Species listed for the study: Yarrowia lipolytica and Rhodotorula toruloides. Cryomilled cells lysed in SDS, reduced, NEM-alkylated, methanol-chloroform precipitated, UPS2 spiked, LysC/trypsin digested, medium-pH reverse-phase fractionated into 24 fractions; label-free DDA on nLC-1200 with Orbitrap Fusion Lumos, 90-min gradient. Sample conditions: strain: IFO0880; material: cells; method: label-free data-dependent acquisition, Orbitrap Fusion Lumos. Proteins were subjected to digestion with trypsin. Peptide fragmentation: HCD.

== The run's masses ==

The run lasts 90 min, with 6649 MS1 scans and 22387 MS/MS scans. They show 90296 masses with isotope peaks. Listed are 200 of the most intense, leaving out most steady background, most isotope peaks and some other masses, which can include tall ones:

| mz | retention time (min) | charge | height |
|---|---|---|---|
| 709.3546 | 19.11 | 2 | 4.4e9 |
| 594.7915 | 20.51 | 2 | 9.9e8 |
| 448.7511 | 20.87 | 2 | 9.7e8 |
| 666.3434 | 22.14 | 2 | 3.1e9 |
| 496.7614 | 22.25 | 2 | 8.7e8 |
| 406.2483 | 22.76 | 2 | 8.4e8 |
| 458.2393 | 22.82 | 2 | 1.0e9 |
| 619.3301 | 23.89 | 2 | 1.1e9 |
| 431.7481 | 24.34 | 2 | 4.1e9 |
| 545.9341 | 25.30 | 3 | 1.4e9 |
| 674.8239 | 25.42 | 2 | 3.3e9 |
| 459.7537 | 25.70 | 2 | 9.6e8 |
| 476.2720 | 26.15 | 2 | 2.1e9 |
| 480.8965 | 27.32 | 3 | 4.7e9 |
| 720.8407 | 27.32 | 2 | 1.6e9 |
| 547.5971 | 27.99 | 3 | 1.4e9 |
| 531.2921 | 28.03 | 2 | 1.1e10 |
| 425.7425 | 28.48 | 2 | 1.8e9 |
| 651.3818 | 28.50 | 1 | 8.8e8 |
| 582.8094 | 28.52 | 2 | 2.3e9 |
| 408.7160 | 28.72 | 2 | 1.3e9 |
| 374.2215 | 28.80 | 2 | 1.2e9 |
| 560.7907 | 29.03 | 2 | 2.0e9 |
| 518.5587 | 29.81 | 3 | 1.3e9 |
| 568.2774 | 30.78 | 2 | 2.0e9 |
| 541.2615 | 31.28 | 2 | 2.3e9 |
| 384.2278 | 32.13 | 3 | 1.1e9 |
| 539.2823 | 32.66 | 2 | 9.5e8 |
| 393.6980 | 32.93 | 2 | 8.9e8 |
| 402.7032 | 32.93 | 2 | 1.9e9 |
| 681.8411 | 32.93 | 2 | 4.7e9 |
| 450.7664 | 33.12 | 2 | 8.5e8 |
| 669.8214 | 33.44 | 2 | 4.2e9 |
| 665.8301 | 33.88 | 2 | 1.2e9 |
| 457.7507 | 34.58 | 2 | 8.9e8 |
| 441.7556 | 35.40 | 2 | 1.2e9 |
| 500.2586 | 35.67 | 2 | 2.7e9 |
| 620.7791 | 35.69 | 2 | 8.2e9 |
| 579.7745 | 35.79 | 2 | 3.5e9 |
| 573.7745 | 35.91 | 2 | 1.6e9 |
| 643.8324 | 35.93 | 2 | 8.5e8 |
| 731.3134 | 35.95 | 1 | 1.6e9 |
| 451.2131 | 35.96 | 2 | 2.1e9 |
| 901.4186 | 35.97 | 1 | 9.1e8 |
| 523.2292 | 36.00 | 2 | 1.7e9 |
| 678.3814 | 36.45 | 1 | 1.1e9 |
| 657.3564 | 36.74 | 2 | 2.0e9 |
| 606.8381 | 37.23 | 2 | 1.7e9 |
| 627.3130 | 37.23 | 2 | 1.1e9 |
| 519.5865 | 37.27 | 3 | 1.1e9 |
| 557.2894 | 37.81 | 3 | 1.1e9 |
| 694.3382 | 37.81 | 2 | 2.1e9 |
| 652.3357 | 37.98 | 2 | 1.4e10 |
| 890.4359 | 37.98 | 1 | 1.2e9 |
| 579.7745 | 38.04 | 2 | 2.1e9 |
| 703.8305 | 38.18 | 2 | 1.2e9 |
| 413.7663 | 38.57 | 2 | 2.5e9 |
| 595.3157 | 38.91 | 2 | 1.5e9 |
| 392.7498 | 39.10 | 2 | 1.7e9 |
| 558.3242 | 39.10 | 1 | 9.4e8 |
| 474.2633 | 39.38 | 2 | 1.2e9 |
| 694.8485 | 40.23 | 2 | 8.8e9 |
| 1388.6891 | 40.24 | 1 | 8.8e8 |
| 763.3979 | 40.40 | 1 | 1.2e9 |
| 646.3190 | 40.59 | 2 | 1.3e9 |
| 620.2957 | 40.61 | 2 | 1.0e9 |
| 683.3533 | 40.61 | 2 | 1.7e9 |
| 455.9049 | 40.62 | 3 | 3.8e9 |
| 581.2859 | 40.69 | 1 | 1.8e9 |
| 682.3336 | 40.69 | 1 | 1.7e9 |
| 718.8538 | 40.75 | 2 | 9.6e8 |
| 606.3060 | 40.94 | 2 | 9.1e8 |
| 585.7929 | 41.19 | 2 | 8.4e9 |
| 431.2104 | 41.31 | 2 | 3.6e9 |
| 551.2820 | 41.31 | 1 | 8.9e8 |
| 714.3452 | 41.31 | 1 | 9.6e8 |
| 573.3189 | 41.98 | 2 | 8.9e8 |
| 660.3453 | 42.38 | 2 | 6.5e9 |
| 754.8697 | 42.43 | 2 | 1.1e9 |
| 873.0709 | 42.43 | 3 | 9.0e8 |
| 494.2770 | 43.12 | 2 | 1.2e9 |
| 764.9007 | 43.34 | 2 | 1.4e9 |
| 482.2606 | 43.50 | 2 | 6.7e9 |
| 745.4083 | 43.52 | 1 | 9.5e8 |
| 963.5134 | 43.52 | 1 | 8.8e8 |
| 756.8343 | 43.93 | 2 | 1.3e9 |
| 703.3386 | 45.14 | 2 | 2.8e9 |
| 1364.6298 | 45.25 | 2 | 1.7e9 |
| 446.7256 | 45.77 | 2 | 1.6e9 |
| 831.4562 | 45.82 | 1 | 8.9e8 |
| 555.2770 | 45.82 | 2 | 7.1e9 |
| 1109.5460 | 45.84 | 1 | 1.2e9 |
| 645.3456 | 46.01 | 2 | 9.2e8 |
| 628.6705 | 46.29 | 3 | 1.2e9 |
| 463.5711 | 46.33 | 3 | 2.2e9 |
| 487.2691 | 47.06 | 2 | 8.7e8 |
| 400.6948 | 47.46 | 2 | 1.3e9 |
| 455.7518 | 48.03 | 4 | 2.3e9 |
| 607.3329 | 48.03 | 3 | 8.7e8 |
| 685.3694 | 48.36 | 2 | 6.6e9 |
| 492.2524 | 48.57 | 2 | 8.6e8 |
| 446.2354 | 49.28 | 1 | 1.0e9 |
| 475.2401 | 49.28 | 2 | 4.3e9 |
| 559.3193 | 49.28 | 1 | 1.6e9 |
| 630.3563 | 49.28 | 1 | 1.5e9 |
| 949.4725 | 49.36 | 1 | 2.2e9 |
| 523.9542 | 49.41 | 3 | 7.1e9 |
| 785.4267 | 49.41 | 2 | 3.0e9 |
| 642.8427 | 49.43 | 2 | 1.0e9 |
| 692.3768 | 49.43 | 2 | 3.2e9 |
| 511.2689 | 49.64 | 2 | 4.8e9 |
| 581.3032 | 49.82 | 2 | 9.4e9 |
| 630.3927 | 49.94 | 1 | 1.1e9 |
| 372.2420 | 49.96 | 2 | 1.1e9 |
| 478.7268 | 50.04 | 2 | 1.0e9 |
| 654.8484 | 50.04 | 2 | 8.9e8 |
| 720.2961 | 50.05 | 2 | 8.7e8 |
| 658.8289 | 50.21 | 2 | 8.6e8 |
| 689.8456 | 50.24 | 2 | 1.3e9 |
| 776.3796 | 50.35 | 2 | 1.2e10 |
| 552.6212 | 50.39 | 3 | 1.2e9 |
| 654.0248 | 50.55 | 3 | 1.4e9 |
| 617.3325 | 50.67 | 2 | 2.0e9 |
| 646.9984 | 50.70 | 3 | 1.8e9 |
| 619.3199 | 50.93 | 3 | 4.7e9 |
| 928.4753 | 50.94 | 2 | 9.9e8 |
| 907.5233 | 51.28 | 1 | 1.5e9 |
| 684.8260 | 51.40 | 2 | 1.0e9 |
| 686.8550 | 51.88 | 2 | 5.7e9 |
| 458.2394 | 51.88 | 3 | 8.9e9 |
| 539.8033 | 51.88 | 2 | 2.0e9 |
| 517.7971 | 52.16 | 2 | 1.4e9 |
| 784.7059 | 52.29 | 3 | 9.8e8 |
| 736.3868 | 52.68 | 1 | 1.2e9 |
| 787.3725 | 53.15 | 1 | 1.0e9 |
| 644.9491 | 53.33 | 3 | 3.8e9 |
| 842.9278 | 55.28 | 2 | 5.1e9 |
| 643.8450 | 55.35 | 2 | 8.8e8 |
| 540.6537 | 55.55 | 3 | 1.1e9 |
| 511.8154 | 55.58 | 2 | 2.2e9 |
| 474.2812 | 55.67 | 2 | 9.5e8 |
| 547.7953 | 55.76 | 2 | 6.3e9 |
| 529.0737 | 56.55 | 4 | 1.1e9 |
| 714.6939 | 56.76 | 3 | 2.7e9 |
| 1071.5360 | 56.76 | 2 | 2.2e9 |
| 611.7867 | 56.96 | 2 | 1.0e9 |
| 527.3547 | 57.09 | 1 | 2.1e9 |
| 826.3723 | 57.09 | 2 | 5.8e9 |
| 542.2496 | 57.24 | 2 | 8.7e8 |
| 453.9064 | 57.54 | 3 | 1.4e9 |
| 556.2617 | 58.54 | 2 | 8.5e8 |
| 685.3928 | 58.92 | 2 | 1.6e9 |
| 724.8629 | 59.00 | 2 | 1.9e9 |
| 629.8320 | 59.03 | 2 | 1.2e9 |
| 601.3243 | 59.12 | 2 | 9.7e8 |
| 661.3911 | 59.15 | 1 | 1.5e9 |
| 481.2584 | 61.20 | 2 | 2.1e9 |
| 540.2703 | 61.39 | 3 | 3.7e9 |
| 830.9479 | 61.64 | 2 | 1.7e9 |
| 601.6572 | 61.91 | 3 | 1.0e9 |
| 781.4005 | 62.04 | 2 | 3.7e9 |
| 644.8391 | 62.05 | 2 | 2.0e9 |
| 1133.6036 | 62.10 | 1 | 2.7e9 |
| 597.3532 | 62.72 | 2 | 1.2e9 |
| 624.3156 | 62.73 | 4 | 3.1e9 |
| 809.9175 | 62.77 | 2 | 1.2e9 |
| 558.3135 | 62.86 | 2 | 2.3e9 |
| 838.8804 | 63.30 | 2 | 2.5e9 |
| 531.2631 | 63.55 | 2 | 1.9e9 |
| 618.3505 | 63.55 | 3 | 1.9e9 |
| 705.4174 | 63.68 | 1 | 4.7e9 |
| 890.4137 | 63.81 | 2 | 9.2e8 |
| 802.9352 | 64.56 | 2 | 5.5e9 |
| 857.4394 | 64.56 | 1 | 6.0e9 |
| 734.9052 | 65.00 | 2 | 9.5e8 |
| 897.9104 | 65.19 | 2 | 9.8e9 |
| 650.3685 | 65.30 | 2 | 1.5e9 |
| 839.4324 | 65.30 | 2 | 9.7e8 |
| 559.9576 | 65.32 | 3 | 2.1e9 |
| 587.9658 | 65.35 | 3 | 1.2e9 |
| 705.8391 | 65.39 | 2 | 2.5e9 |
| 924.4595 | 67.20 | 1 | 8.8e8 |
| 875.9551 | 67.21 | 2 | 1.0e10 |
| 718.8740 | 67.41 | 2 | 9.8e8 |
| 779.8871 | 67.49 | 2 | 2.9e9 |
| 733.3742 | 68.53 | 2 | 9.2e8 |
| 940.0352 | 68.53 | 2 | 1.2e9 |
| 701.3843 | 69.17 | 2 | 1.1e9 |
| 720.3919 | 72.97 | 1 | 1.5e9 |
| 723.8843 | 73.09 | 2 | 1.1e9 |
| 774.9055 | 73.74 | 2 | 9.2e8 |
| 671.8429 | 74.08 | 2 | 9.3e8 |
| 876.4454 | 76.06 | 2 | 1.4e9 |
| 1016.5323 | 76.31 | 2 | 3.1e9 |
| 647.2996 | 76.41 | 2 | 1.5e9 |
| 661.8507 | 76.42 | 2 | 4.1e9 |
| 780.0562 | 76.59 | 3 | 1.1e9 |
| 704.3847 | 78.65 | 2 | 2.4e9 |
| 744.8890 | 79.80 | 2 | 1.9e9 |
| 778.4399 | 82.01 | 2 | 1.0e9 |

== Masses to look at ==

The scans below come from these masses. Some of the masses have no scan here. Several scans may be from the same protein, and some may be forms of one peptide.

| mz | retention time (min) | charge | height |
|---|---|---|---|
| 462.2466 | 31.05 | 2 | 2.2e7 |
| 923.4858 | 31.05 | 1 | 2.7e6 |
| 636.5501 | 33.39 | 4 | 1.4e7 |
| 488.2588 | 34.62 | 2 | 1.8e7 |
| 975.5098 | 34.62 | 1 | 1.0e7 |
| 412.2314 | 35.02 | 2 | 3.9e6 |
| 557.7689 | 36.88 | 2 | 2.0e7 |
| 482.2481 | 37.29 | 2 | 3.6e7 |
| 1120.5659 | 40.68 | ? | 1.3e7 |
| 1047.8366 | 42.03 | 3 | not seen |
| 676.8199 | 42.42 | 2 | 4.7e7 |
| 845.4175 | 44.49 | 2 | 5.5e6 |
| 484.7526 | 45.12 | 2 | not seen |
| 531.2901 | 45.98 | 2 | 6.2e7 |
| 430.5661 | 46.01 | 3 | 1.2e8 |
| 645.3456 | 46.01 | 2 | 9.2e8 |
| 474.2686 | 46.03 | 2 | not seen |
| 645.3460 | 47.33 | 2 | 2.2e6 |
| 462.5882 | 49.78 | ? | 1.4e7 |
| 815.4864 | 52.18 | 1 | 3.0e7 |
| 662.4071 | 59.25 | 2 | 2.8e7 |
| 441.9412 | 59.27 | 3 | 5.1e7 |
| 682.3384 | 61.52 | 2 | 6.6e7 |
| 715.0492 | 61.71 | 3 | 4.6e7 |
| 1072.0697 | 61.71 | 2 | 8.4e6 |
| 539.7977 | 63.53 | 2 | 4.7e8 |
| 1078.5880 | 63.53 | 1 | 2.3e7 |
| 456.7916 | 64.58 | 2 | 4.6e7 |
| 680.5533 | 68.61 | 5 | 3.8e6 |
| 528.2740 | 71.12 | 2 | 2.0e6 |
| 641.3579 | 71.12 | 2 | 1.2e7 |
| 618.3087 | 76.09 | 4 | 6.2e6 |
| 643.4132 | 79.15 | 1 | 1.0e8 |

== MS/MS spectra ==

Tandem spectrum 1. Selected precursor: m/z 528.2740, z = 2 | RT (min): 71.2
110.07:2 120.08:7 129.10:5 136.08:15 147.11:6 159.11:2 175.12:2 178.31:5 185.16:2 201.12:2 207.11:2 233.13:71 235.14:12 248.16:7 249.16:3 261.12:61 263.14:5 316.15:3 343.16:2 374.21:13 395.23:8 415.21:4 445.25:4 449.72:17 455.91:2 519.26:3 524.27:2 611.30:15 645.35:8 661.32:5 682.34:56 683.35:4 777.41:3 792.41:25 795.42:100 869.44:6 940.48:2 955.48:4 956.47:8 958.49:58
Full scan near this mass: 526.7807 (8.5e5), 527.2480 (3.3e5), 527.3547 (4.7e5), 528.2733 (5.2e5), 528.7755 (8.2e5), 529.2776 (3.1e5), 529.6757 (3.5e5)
Top candidate: PYIASEFTK
Match confidence: confident
Runners-up: nothing close
Identified fragments:
y1+: 147.11
y2+: 248.16
y3+: 395.23
y4+: 524.27
y5+: 611.30
y6+: 682.34
y7+: 795.42
y8+: 958.49
b2+: 261.12
b3+: 374.21
b4+: 445.25
b6+: 661.32
y1-H2O+: 129.10
y7-H2O+: 777.41
y8-H2O+: 940.48
a2+: 233.13
imm(F): 120.08
imm(Y): 136.08

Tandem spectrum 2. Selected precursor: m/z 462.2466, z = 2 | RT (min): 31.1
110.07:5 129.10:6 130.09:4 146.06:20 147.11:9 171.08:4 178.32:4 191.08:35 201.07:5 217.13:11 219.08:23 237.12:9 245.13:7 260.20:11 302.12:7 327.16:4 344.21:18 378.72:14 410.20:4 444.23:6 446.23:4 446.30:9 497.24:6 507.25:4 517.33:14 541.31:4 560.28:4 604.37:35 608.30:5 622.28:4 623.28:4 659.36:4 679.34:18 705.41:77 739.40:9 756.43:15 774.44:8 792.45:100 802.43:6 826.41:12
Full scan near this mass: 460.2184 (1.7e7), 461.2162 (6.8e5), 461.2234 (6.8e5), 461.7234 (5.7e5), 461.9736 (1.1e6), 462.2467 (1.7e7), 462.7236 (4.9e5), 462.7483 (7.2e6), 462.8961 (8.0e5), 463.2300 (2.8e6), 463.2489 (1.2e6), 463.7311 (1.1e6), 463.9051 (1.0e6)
Top candidate: MSTSASVLK
Match confidence: confident
Runners-up: nothing close
Identified fragments:
y1+: 147.11
y2+: 260.20
y4+: 446.30
y5+: 517.33
y6+: 604.37
y7+: 705.41
y8+: 792.45
b2+: 219.08
y1-H2O+: 129.10
y1-NH3+: 130.09
y7-H2O++: 344.21
y8-H2O+: 774.44
b2-H2O+: 201.07
b3-H2O+: 302.12
a2+: 191.08

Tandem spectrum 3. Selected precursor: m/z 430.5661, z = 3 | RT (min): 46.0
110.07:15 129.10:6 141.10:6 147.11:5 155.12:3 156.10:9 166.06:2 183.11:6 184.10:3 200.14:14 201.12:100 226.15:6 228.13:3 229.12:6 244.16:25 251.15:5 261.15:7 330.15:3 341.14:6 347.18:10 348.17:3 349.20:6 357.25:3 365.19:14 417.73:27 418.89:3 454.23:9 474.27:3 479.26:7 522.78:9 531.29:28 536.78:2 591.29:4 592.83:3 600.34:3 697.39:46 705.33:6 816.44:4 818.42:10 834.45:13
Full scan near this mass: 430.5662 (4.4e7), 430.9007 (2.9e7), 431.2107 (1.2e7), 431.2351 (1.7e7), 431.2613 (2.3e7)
Top candidate: DINIHPNELPK
Match confidence: confident
Runners-up: nothing close
Identified fragments:
y1+: 147.11
y2+: 244.16
y3+: 357.25
y5+: 600.34
y6+: 697.39
y6++: 349.20
y7+: 834.45
y7++: 417.73
y8++: 474.27
y9++: 531.29
b2+: 229.12
y1-H2O+: 129.10
y2-H2O+: 226.15
y7-H2O+: 816.44
y9-NH3++: 522.78
a2+: 201.12
internal IN-CO: 200.14
internal IN: 228.13
internal IH: 251.15
internal PNE: 341.14
internal NIH: 365.19
internal PNEL: 454.23
imm(H): 110.07

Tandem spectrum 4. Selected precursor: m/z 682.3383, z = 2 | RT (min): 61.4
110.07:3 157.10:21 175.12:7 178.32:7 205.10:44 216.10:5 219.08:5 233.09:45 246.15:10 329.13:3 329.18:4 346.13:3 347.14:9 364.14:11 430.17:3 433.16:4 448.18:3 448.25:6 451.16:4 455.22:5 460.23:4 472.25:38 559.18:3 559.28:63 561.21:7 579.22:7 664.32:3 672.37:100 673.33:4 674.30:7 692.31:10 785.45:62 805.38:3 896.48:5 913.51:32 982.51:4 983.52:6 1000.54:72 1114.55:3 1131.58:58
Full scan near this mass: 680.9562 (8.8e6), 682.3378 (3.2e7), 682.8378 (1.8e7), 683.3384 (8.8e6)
Top candidate: TMMSQILSPEAR
Match confidence: confident
Runners-up: nothing close
Identified fragments:
y1+: 175.12
y2+: 246.15
y4+: 472.25
y5+: 559.28
y6+: 672.37
y7+: 785.45
y8+: 913.51
y9+: 1000.54
y10+: 1131.58
b2+: 233.09
b3+: 364.14
b4+: 451.16
b5+: 579.22
b6+: 692.31
y4-NH3+: 455.22
y8-NH3+: 896.48
y8-H2O++: 448.25
y9-NH3+: 983.52
y10-NH3+: 1114.55
b3-H2O+: 346.13
b4-H2O+: 433.16
b5-H2O+: 561.21
b6-H2O+: 674.30
a2+: 205.10
a6+: 664.32
p-H2O++: 673.33
internal SQ: 216.10
internal MS: 219.08
internal MSQ-H2O: 329.13
internal SQI: 329.18
internal MSQ: 347.14

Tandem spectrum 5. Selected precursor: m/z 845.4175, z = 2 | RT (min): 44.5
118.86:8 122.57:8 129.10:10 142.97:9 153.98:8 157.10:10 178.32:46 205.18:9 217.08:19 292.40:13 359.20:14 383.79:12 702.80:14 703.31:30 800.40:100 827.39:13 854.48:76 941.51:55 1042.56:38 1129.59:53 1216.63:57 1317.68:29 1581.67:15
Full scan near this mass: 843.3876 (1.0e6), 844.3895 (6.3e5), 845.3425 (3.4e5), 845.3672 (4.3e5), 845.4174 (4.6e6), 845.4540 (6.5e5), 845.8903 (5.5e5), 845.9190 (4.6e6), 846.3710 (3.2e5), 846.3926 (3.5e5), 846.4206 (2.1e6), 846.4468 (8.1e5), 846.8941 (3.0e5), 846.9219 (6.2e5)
Top candidate: GVSETSSTSPADIVRPS
Match confidence: confident
Runners-up: nothing close
Identified fragments:
y3+: 359.20
y8+: 854.48
y9+: 941.51
y10+: 1042.56
y11+: 1129.59
y12+: 1216.63
y13+: 1317.68
b2+: 157.10
a2+: 129.10

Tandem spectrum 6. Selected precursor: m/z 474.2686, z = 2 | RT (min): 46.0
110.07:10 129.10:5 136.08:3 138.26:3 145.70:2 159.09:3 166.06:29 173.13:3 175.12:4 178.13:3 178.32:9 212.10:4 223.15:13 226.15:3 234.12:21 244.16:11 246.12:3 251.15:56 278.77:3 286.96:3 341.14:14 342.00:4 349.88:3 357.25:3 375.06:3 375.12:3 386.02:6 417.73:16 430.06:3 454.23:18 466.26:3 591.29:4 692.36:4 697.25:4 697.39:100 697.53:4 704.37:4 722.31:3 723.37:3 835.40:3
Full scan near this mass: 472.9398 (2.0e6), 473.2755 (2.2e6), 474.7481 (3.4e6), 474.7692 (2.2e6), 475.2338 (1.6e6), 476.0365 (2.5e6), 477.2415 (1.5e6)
Relative to scan 3, this peptide measures about 342.15 Da lighter. Shared peaks include scan 3's y2+, y3+, y6+ and y7++.
Top candidate: IHPNELPK
Match confidence: fairly confident
Runners-up: nothing close
Identified fragments:
y2+: 244.16
y3+: 357.25
y6+: 697.39
y7++: 417.73
b2+: 251.15
b5+: 591.29
b6+: 704.37
y1-H2O+: 129.10
y2-H2O+: 226.15
a2+: 223.15
internal PN: 212.10
internal PNE: 341.14
internal PNEL: 454.23
imm(H): 110.07

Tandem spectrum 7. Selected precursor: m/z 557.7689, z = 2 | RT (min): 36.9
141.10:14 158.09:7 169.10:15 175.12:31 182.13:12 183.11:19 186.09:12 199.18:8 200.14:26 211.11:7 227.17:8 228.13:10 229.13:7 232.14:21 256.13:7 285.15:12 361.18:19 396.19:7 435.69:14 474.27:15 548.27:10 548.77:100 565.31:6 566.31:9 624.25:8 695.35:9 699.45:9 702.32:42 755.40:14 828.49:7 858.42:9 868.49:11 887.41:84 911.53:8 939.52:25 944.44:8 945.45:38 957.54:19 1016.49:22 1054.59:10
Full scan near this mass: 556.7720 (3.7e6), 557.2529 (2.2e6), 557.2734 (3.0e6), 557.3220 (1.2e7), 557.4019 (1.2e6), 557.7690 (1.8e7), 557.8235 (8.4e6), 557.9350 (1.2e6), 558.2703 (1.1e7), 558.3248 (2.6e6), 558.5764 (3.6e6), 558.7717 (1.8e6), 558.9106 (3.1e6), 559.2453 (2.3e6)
Top candidate: QVGQC(nem)LEGR
Match confidence: confident
Runners-up: nothing close
Identified fragments:
y1+: 175.12
y2+: 232.14
y3+: 361.18
y4+: 474.27
y5+: 702.32
y7+: 887.41
b2+: 228.13
b3+: 285.15
y1-NH3+: 158.09
y7-NH3++: 435.69
b2-NH3+: 211.11
b4-NH3+: 396.19
b5-NH3+: 624.25
a2+: 200.14
p-H2O++: 548.77
internal GQ: 186.09
Another precursor seems to contribute: REELVQLAR/2 at m/z 557.32, with y6+ 699.45, b6+ 755.40, y7+ 828.49, b7+ 868.49, b8+ 939.52, y8+ 957.54

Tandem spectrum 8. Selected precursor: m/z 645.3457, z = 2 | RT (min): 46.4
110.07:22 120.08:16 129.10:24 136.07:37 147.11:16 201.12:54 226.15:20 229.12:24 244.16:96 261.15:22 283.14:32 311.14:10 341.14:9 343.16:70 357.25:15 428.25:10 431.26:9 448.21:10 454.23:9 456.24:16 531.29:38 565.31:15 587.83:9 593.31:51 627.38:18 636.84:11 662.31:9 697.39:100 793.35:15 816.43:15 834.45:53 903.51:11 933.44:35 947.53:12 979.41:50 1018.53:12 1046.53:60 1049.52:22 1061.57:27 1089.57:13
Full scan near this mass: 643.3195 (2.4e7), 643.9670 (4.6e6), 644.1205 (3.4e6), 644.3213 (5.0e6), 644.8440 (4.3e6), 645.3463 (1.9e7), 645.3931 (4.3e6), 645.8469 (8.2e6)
Same neutral mass as scan 3, at another charge and at about the same time. Recurring here: that scan's b2+, y1+, y2+, y3+, y6+, y7+ and y9++.
Top candidate: DINIHPNELPK
Match confidence: confident
Runners-up: nothing close
Identified fragments:
y1+: 147.11
y2+: 244.16
y3+: 357.25
y6+: 697.39
y7+: 834.45
y8+: 947.53
y9+: 1061.57
y9++: 531.29
y10++: 587.83
b2+: 229.12
b3+: 343.16
b4+: 456.24
b5+: 593.31
b8+: 933.44
b9+: 1046.53
y1-H2O+: 129.10
y2-H2O+: 226.15
y7-H2O+: 816.43
a2+: 201.12
a4+: 428.25
a5+: 565.31
a9+: 1018.53
p-NH3++: 636.84
internal PNE: 341.14
internal PNEL: 454.23
imm(H): 110.07

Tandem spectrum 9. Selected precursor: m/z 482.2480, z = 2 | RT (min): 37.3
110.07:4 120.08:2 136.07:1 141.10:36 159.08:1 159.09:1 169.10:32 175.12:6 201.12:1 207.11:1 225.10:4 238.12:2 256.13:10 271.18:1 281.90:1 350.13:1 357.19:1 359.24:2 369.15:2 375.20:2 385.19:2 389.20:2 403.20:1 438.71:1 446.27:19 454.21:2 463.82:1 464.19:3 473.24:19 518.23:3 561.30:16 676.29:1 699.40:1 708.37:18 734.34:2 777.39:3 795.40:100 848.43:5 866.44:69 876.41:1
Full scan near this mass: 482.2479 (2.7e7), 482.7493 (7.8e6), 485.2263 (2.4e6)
Top candidate: PASFDSAIR
Match confidence: confident
Runners-up: nothing close
Identified fragments:
y1+: 175.12
y3+: 359.24
y4+: 446.27
y5+: 561.30
y6+: 708.37
y7+: 795.40
y8+: 866.44
b2+: 169.10
b3+: 256.13
b4+: 403.20
b5+: 518.23
b7+: 676.29
y2-NH3+: 271.18
y7-H2O+: 777.39
y7-H2O++: 389.20
y8-H2O+: 848.43
b3-H2O+: 238.12
b4-H2O+: 385.19
a2+: 141.10
a4+: 375.20
p-H2O++: 473.24
internal AS: 159.08
internal SFD: 350.13
imm(F): 120.08

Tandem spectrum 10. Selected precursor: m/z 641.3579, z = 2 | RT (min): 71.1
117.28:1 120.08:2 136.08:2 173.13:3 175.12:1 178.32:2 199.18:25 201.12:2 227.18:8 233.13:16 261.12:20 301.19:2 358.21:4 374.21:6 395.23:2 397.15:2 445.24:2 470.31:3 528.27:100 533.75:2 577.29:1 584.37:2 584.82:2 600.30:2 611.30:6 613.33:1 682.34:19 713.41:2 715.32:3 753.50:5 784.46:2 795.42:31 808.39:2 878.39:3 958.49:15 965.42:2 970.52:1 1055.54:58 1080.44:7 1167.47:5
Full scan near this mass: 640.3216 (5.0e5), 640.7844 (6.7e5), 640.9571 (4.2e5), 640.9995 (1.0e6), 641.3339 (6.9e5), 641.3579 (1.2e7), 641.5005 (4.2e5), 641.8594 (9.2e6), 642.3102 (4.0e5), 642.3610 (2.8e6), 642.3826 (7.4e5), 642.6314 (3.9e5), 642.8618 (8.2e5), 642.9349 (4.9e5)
Relative to scan 1, the neutral mass is about 226.17 Da heavier. The two peak together, so the shorter may have broken off the longer in the ion source. The peaks in common include that scan's y3+, y5+, y6+, y7+ and y8+.
Top candidate: IIPYIASEFTK
Match confidence: confident
Runners-up: nothing close
Identified fragments:
y3+: 395.23
y5+: 611.30
y6+: 682.34
y7+: 795.42
y8+: 958.49
y9+: 1055.54
y9++: 528.27
y10++: 584.82
b2+: 227.18
a2+: 199.18
internal PY-CO: 233.13
internal PY: 261.12
internal IPY: 374.21
internal PYIA: 445.24
imm(F): 120.08
imm(Y): 136.08

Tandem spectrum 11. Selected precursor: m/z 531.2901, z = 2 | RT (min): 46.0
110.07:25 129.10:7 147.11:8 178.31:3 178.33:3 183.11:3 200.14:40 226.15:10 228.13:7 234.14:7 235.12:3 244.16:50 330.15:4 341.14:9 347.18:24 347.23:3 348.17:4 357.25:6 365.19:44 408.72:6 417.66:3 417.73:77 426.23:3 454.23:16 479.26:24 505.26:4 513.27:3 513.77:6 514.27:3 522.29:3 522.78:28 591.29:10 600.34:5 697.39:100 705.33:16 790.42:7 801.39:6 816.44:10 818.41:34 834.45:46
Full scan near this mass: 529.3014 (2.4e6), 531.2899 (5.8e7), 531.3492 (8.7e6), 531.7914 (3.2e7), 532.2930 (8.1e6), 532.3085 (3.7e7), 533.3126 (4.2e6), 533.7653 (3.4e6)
Compared with scan 6, this peptide measures about 114.04 Da heavier. The peaks in common include scan 6's y2+, y3+, y6+ and y7++. Moved by the same mass: that scan's b2+ to 365.19 (b3+ here), b5+ to 705.33 (b6+ here), b6+ to 818.41 (b7+ here).
Top candidate: NIHPNELPK
Match confidence: confident
Runners-up: nothing close
Identified fragments:
y1+: 147.11
y2+: 244.16
y3+: 357.25
y5+: 600.34
y6+: 697.39
y7+: 834.45
y7++: 417.73
b2+: 228.13
b3+: 365.19
b6+: 705.33
b7+: 818.41
y1-H2O+: 129.10
y2-H2O+: 226.15
y7-H2O+: 816.44
y7-H2O++: 408.72
b3-H2O+: 347.18
b3-NH3+: 348.17
b7-NH3+: 801.39
a2+: 200.14
a7+: 790.42
p-H2O++: 522.29
p-NH3++: 522.78
internal HP: 235.12
internal PNE: 341.14
internal PNEL: 454.23
imm(H): 110.07

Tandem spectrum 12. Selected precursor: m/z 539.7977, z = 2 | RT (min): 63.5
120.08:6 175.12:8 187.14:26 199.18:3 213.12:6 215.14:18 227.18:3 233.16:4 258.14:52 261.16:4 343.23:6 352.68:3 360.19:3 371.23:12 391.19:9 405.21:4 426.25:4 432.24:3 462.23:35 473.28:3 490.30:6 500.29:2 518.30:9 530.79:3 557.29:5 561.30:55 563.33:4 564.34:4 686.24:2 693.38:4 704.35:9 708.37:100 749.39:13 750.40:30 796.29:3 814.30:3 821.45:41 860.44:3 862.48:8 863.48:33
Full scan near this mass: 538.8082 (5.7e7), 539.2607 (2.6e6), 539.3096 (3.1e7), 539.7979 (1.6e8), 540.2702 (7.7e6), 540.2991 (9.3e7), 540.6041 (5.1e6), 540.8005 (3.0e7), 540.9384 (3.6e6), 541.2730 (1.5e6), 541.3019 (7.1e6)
Top candidate: SGLLFVATDR
Match confidence: confident
Runners-up: nothing close
Identified fragments:
y1+: 175.12
y3+: 391.19
y4+: 462.23
y5+: 561.30
y6+: 708.37
y7+: 821.45
b3+: 258.14
b4+: 371.23
b5+: 518.30
b5-H2O+: 500.29
a4+: 343.23
a5+: 490.30
p-H2O++: 530.79
internal LL-CO: 199.18
internal LL: 227.18
internal LF-CO: 233.16
internal LF: 261.16
imm(F): 120.08

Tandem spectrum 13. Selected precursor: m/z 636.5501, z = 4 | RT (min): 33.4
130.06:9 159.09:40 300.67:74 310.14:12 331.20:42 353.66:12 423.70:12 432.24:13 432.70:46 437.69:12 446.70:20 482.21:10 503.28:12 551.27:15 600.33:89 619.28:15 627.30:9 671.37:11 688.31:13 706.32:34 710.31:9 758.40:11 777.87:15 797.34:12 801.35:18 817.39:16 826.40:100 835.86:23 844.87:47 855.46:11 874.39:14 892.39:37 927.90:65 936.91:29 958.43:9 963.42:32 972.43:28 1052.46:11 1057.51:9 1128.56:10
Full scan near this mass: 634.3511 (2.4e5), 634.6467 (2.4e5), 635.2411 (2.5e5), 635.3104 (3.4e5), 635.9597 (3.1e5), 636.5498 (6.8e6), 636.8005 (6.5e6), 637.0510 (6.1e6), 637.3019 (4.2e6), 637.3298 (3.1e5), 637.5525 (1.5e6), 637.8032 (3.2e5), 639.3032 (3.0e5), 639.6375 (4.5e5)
Top candidate: PPAHTDSWPSTTHADSPSAPATPSK
Match confidence: confident
Runners-up: nothing close
Identified fragments:
y3+: 331.20
y4+: 432.24
y5+: 503.28
y6+: 600.33
y6++: 300.67
y7+: 671.37
y8+: 758.40
y9+: 855.46
y11+: 1057.51
y12+: 1128.56
y16++: 777.87
y17++: 826.40
y17+++: 551.27
b6+: 619.28
b6++: 310.14
b7+: 706.32
b7++: 353.66
b8+: 892.39
b8++: 446.70
b15++: 801.35
b16++: 844.87
b18++: 936.91
b19++: 972.43
y17-H2O++: 817.39
b7-H2O+: 688.31
b8-H2O+: 874.39
b8-H2O++: 437.69
b16-H2O++: 835.86
b18-H2O++: 927.90
b19-H2O++: 963.42
imm(W): 159.09

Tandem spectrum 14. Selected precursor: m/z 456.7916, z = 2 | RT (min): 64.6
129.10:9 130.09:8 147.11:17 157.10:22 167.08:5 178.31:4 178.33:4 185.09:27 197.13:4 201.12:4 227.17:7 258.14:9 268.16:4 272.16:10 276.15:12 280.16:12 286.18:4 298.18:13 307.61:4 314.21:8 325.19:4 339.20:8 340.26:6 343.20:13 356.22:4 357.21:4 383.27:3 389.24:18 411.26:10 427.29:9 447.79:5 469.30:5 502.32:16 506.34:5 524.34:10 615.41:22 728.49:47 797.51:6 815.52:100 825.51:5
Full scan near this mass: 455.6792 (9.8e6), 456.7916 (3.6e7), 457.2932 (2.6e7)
Top candidate: PSLLLLEK
Match confidence: confident
Runners-up: nothing close
Identified fragments:
y1+: 147.11
y2+: 276.15
y3+: 389.24
y4+: 502.32
y5+: 615.41
y6+: 728.49
y7+: 815.52
b2+: 185.09
b3+: 298.18
b4+: 411.26
b5+: 524.34
y1-H2O+: 129.10
y1-NH3+: 130.09
y2-H2O+: 258.14
y7-H2O+: 797.51
b2-H2O+: 167.08
b3-H2O+: 280.16
b5-H2O+: 506.34
a2+: 157.10
a4+: 383.27
p-H2O++: 447.79
internal SL: 201.12
internal LL: 227.17
internal SLL: 314.21
internal LLL: 340.26
internal LLE: 356.22
internal SLLL: 427.29
internal LLLE: 469.30

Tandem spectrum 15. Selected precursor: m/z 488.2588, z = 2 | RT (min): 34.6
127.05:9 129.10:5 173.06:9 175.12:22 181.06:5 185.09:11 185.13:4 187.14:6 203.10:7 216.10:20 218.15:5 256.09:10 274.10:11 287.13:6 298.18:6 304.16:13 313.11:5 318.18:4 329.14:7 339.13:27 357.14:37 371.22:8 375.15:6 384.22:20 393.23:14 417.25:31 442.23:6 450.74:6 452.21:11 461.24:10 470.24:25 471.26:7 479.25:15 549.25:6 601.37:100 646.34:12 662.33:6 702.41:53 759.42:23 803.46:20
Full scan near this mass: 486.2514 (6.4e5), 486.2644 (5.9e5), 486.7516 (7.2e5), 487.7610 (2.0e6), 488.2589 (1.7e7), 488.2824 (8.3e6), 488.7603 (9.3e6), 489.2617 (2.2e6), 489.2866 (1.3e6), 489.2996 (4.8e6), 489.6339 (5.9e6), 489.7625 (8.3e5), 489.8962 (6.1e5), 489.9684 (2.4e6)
Top candidate: GDTTIAIER
Match confidence: confident
Runners-up: nothing close
Identified fragments:
y1+: 175.12
y2+: 304.16
y3+: 417.25
y5+: 601.37
y6+: 702.41
y7+: 803.46
b2+: 173.06
b3+: 274.10
b4+: 375.15
y2-NH3+: 287.13
y4-NH3+: 471.26
y7-H2O++: 393.23
y8-H2O++: 450.74
b3-H2O+: 256.09
b4-H2O+: 357.14
p-H2O++: 479.25
internal TT-H2O: 185.09
internal IA: 185.13
internal TT: 203.10

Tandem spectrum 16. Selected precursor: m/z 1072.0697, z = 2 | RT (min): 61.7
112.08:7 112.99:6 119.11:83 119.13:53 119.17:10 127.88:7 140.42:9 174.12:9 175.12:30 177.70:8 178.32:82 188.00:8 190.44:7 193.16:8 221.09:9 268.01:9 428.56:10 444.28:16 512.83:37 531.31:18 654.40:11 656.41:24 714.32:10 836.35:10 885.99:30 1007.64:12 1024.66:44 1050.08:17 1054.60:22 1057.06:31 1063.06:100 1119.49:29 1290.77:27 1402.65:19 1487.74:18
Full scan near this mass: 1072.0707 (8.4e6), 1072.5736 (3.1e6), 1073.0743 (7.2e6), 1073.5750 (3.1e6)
Top candidate: GVSETSSTSPADIVRPSLLAR
Match confidence: fairly confident
Runners-up: nothing close
Identified fragments:
y1+: 175.12
y6+: 656.41
y9+: 1024.66
y12++: 654.40
y17++: 885.99
b9+: 836.35
b12+: 1119.49
b15+: 1487.74
y9-NH3+: 1007.64
y12-NH3+: 1290.77
p-H2O++: 1063.06

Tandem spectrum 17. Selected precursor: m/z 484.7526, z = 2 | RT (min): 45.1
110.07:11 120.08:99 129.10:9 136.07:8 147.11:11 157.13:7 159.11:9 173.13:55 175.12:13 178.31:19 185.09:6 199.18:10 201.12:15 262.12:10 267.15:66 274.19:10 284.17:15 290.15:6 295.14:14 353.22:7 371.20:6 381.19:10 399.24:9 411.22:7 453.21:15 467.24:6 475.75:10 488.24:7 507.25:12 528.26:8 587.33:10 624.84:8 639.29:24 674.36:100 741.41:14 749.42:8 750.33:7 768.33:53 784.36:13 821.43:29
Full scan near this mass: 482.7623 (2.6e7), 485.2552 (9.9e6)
Top candidate: FFSGFVHK
Match confidence: confident
Runners-up: nothing close
Identified fragments:
y1+: 147.11
y2+: 284.17
y5+: 587.33
y6+: 674.36
y7+: 821.43
y7++: 411.22
b2+: 295.14
y1-H2O+: 129.10
a2+: 267.15
imm(H): 110.07
imm(F): 120.08

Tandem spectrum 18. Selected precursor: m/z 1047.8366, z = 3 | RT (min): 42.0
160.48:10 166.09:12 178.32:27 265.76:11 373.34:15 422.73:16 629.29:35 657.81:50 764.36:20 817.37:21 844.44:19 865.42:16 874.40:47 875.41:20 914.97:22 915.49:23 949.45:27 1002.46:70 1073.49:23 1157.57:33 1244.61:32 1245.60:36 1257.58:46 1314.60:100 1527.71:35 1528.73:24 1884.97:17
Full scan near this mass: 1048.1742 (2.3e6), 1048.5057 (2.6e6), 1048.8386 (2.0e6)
Top candidate: RM(ox)VELQAAGGGASPSSVGGVGPSAGAGGGEEAAQR
Match confidence: fairly confident
Runners-up: nothing close
Identified fragments:
y8+: 817.37
y9+: 874.40
y11+: 1002.46
y12+: 1073.49
y14+: 1257.58
y14++: 629.29
y15+: 1314.60
y15++: 657.81
y18+: 1527.71
y18++: 764.36
y22++: 949.45
b7+: 844.44
b12+: 1157.57
b13+: 1244.61
b13+ isotope: 1245.60

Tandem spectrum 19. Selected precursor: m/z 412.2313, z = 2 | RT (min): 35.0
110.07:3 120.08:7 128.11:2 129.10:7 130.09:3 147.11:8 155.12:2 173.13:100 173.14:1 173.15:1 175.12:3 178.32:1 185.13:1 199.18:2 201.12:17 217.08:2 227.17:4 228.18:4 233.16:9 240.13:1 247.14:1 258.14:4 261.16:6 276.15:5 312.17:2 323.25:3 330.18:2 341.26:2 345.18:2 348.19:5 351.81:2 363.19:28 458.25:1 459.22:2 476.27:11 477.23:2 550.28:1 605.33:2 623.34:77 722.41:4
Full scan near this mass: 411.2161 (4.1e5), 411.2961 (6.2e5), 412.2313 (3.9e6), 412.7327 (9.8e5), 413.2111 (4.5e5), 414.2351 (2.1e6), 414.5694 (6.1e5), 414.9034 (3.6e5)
Top candidate: TVFISEK
Match confidence: leaning
Runners-up: TVFLSEK - doubtful
Identified fragments under the best match:
y1+: 147.11
y2+: 276.15
y3+: 363.19
y4+: 476.27
y5+: 623.34
y5++: 312.17
y6+: 722.41
b2+: 201.12
b3+: 348.19
y1-H2O+: 129.10
y1-NH3+: 130.09
y2-H2O+: 258.14
y3-H2O+: 345.18
y5-H2O+: 605.33
b3-H2O+: 330.18
a2+: 173.13
internal SE: 217.08
internal FI-CO: 233.16
internal VF: 247.14
internal FI: 261.16
internal FISE: 477.23
imm(F): 120.08

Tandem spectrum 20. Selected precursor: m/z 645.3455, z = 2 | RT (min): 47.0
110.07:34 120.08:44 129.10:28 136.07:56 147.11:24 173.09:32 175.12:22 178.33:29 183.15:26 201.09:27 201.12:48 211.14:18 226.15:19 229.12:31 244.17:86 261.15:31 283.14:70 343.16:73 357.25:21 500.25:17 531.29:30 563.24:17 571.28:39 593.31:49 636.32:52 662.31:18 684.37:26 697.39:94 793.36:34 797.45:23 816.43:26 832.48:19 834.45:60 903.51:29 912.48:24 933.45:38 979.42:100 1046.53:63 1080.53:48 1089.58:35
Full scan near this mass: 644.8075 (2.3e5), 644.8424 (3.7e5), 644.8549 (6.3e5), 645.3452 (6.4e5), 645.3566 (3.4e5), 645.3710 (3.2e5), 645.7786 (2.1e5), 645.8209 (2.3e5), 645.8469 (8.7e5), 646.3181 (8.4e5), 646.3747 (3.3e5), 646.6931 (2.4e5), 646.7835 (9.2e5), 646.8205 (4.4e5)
The same neutral mass as scan 3, at another charge. Recurring here: that scan's b2+, y1+, y2+, y3+, y6+, y7+ and y9++.
Top candidate: DINIHPNELPK
Match confidence: confident
Runners-up: nothing close
Identified fragments:
y1+: 147.11
y2+: 244.17
y3+: 357.25
y6+: 697.39
y7+: 834.45
y9++: 531.29
b2+: 229.12
b3+: 343.16
b5+: 593.31
b8+: 933.45
b9+: 1046.53
y1-H2O+: 129.10
y2-H2O+: 226.15
y7-H2O+: 816.43
a2+: 201.12
internal LP-CO: 183.15
internal LP: 211.14
imm(H): 110.07

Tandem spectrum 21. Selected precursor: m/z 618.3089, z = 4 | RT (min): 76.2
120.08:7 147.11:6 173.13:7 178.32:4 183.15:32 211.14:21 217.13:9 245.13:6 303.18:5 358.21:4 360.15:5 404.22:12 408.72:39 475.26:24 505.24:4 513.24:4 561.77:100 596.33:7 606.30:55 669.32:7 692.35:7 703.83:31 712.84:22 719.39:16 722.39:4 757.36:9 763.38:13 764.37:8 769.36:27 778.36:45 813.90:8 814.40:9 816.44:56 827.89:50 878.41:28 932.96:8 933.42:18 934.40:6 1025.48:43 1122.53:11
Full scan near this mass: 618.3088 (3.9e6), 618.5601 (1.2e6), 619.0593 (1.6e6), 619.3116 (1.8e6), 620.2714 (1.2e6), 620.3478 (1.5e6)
Top candidate: YPWPDHHPPPLSMVPIMATGAR
Match confidence: fairly confident
Runners-up: nothing close
Identified fragments:
y3+: 303.18
y4+: 404.22
y5+: 475.26
y6+: 606.30
y7+: 719.39
y8+: 816.44
y8++: 408.72
b11++: 669.32
b12++: 712.84
b13++: 778.36
b14++: 827.89
b16++: 932.96
b12-H2O++: 703.83
b13-H2O++: 769.36
internal PL-CO: 183.15
internal PL: 211.14

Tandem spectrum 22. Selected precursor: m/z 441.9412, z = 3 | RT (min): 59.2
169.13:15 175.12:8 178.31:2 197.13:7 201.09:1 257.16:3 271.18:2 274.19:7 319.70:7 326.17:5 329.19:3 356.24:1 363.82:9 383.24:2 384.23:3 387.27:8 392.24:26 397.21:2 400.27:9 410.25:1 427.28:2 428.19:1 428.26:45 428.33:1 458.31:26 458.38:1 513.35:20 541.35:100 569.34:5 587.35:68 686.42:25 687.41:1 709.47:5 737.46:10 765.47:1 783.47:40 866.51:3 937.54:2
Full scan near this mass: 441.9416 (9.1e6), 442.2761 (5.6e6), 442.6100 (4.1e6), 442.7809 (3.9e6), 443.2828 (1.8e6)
Top candidate: RATVLPVEAIVR
Match confidence: confident
Runners-up: nothing close
Identified fragments:
y1+: 175.12
y2+: 274.19
y3+: 387.27
y4+: 458.31
y5+: 587.35
y6+: 686.42
y7+: 783.47
y7++: 392.24
b3+: 329.19
b4+: 428.26
b5+: 541.35
b5++: 271.18
b6++: 319.70
b7+: 737.46
b8+: 866.51
b9+: 937.54
y2-NH3+: 257.16
y5-H2O+: 569.34
y7-H2O+: 765.47
y7-H2O++: 383.24
b4-H2O+: 410.25
a4+: 400.27
a5+: 513.35
a7+: 709.47
internal PV-CO: 169.13
internal PV: 197.13
internal EA: 201.09
internal PVE: 326.17
internal PVEA: 397.21

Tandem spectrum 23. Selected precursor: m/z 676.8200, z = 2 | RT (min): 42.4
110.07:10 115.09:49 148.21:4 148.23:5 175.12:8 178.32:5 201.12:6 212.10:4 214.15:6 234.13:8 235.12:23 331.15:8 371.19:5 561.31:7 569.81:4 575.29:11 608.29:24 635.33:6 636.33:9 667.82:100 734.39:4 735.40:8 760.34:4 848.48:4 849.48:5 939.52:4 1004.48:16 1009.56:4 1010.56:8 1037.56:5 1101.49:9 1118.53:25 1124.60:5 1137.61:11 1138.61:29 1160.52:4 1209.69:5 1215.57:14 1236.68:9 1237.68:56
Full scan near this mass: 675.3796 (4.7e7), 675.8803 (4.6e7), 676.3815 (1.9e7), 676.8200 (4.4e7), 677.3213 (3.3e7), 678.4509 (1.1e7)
Top candidate: HPNSGGIDVWDR
Match confidence: fairly confident
Runners-up: nothing close
Identified fragments:
y1+: 175.12
y4+: 575.29
y9+: 1004.48
y10+: 1118.53
y11+: 1215.57
y11++: 608.29
b2+: 235.12
y10-NH3+: 1101.49
b3-H2O+: 331.15
b8-H2O+: 760.34
b11-H2O+: 1160.52
p-H2O++: 667.82
internal PN: 212.10
imm(H): 110.07

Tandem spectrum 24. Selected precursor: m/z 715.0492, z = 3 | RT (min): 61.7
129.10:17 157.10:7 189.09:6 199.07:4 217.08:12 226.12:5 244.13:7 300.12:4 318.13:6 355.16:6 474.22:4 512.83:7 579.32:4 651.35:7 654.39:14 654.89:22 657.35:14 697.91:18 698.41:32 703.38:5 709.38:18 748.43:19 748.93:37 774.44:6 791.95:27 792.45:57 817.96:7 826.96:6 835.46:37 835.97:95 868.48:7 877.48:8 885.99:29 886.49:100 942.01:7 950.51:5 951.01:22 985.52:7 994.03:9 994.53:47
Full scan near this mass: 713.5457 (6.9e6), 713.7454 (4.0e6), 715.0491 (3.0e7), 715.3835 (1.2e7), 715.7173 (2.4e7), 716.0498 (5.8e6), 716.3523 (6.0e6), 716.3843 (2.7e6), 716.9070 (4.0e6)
Top candidate: GVSETSSTSPADIVRPSLLAR
Match confidence: fairly confident
Runners-up: nothing close
Identified fragments:
y9++: 512.83
y12++: 654.39
y13++: 697.91
y14++: 748.43
y15++: 791.95
y16++: 835.46
y17++: 885.99
y18++: 950.51
y19++: 994.03
b2+: 157.10
b3+: 244.13
b5+: 474.22
y17-NH3++: 877.48
y19-NH3++: 985.52
b3-H2O+: 226.12
b4-H2O+: 355.16
a2+: 129.10
p-NH3+++: 709.38
internal SET-H2O: 300.12
internal SET: 318.13
y12++ isotope: 654.89

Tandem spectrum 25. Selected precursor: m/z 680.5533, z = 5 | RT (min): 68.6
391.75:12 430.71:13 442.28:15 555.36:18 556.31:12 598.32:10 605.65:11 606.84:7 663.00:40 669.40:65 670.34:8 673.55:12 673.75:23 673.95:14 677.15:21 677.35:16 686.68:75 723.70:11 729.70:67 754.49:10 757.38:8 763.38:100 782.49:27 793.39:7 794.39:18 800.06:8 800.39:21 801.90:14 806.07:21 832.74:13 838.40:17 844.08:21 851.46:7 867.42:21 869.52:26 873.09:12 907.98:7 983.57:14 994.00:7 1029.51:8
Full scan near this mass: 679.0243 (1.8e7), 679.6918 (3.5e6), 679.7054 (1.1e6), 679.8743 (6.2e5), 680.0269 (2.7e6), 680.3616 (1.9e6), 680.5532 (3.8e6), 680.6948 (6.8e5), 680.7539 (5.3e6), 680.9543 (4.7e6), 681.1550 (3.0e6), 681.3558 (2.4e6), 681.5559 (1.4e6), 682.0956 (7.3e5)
Top candidate: RLTALNLSNQTEAGDLVGGFRPIDEAEEARR
Match confidence: fairly confident
Runners-up: nothing close
Identified fragments:
y7++: 430.71
y14++: 801.90
y16++: 907.98
y16+++: 605.65
y18++: 994.00
y18+++: 663.00
y19++: 1029.51
y19+++: 686.68
y20+++: 729.70
y21+++: 763.38
y22+++: 806.07
y23+++: 844.08
y24+++: 873.09
b4+: 442.28
b5+: 555.36
b6+: 669.40
b7+: 782.49
b7++: 391.75
b8+: 869.52
b9+: 983.57
b10++: 556.31
b11++: 606.84
y14-NH3++: 793.39
b11-NH3++: 598.32
a7+: 754.49
p-NH3^5: 677.15
p-NH3^5 isotope: 677.35

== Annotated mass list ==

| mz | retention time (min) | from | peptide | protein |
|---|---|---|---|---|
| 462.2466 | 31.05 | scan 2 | MSTSASVLK | Midasin (A0A0K3CGH4) |
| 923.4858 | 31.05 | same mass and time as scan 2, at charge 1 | MSTSASVLK | Midasin (A0A0K3CGH4) |
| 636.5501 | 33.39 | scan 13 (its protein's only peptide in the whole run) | PPAHTDSWPSTTHADSPSAPATPSK | Origin recognition complex subunit 1 (A0A0K3CGZ0) (rests on one peptide) |
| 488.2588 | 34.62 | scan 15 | GDTTIAIER | Midasin (A0A0K3CGH4) |
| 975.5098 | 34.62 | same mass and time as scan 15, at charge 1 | GDTTIAIER | Midasin (A0A0K3CGH4) |
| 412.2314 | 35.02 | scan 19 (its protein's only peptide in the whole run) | TVFISEK (I or L uncertain) | Major facilitator superfamily domain-containing protein (A0A2T0A0P4) (rests on one peptide) |
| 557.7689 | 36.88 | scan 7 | QVGQC(nem)LEGR | FGENESH: predicted gene_4.100 protein (A0A0K3CC39) |
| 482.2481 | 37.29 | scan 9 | PASFDSAIR | Midasin (A0A0K3CGH4) |
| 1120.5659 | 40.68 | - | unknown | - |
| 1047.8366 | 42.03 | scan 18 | RM(ox)VELQAAGGGASPSSVGGVGPSAGAGGGEEAAQR | BY PROTMAP: gi|472588478|gb|EMS25950.1| programmed cell death protein 5 [Rhodosporidium toruloides NP11] gi|647396270|emb|CDR38294.1| RHTO0S03e07800g1_1 [Rhodosporidium toruloides] (A0A0K3C860) |
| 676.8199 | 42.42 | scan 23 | HPNSGGIDVWDR | FGENESH: predicted gene_4.100 protein (A0A0K3CC39) |
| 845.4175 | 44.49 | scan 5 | GVSETSSTSPADIVRPS | Midasin (A0A0K3CGH4) |
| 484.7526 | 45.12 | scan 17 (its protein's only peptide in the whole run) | FFSGFVHK | Alpha-1,2-mannosyltransferase (A0A0K3CPF5) (rests on one peptide) |
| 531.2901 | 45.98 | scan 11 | NIHPNELPK | Phosphoribosylaminoimidazole-succinocarboxamide synthase (A0A0K3C8G2) |
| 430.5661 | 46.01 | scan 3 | DINIHPNELPK | Phosphoribosylaminoimidazole-succinocarboxamide synthase (A0A0K3C8G2) |
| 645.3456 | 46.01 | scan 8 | DINIHPNELPK | Phosphoribosylaminoimidazole-succinocarboxamide synthase (A0A0K3C8G2) |
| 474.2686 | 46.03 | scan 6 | IHPNELPK | Phosphoribosylaminoimidazole-succinocarboxamide synthase (A0A0K3C8G2) |
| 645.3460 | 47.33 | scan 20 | DINIHPNELPK | Phosphoribosylaminoimidazole-succinocarboxamide synthase (A0A0K3C8G2) |
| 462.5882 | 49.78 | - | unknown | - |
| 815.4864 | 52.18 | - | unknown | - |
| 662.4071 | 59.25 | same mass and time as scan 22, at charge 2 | RATVLPVEAIVR | Phosphoribosylaminoimidazole-succinocarboxamide synthase (A0A0K3C8G2) |
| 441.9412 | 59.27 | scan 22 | RATVLPVEAIVR | Phosphoribosylaminoimidazole-succinocarboxamide synthase (A0A0K3C8G2) |
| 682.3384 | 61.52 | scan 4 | TMMSQILSPEAR | BY PROTMAP: gi|472588478|gb|EMS25950.1| programmed cell death protein 5 [Rhodosporidium toruloides NP11] gi|647396270|emb|CDR38294.1| RHTO0S03e07800g1_1 [Rhodosporidium toruloides] (A0A0K3C860) |
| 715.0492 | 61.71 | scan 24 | GVSETSSTSPADIVRPSLLAR | Midasin (A0A0K3CGH4) |
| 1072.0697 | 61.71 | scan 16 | GVSETSSTSPADIVRPSLLAR | Midasin (A0A0K3CGH4) |
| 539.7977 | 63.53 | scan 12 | SGLLFVATDR | Phosphoribosylaminoimidazole-succinocarboxamide synthase (A0A0K3C8G2) |
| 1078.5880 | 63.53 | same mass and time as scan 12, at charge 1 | SGLLFVATDR | Phosphoribosylaminoimidazole-succinocarboxamide synthase (A0A0K3C8G2) |
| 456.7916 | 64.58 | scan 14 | PSLLLLEK | Midasin (A0A0K3CGH4) |
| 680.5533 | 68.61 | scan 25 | RLTALNLSNQTEAGDLVGGFRPIDEAEEARR | Midasin (A0A0K3CGH4) |
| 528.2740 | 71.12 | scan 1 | PYIASEFTK | Midasin (A0A0K3CGH4) |
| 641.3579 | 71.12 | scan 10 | IIPYIASEFTK | Midasin (A0A0K3CGH4) |
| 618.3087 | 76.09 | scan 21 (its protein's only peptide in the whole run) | YPWPDHHPPPLSMVPIMATGAR | phosphatidylinositol-3,4,5-trisphosphate 3-phosphatase (A0A2T0A2Q2) (rests on one peptide) |
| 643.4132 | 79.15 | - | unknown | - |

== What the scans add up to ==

- Scans 1, 2, 5, 9, 10, 14, 15, 16, 24 and 25: 9 peptides of Midasin (FGENESH: predicted gene_6.433, A0A0K3CGH4). These scans cover residues 602-610, 887-894, 929-959, 1298-1306, 2311-2319, 3058-3078 and 5093-5103 of its 5355 residues.
- Scans 3, 6, 8, 11, 12, 20 and 22: 5 peptides of Phosphoribosylaminoimidazole-succinocarboxamide synthase (FGENESH: predicted gene_1.763, A0A0K3C8G2). These scans cover residues 31-40, 111-122 and 171-181 of its 320 residues.
- Scans 4 and 18: 2 peptides of BY PROTMAP: gi|472588478|gb|EMS25950.1| programmed cell death protein 5 [Rhodosporidium toruloides NP11] gi|647396270|emb|CDR38294.1| RHTO0S03e07800g1_1 [Rhodosporidium toruloides] (FGENESH: predicted gene_1.546, A0A0K3C860). These scans cover residues 12-46 and 56-67 of its 147 residues.
- Scans 7 and 23: 2 peptides of FGENESH: predicted gene_4.100 protein (FGENESH: predicted gene_4.100, A0A0K3CC39). These scans cover residues 81-89 and 177-188 of its 1130 residues.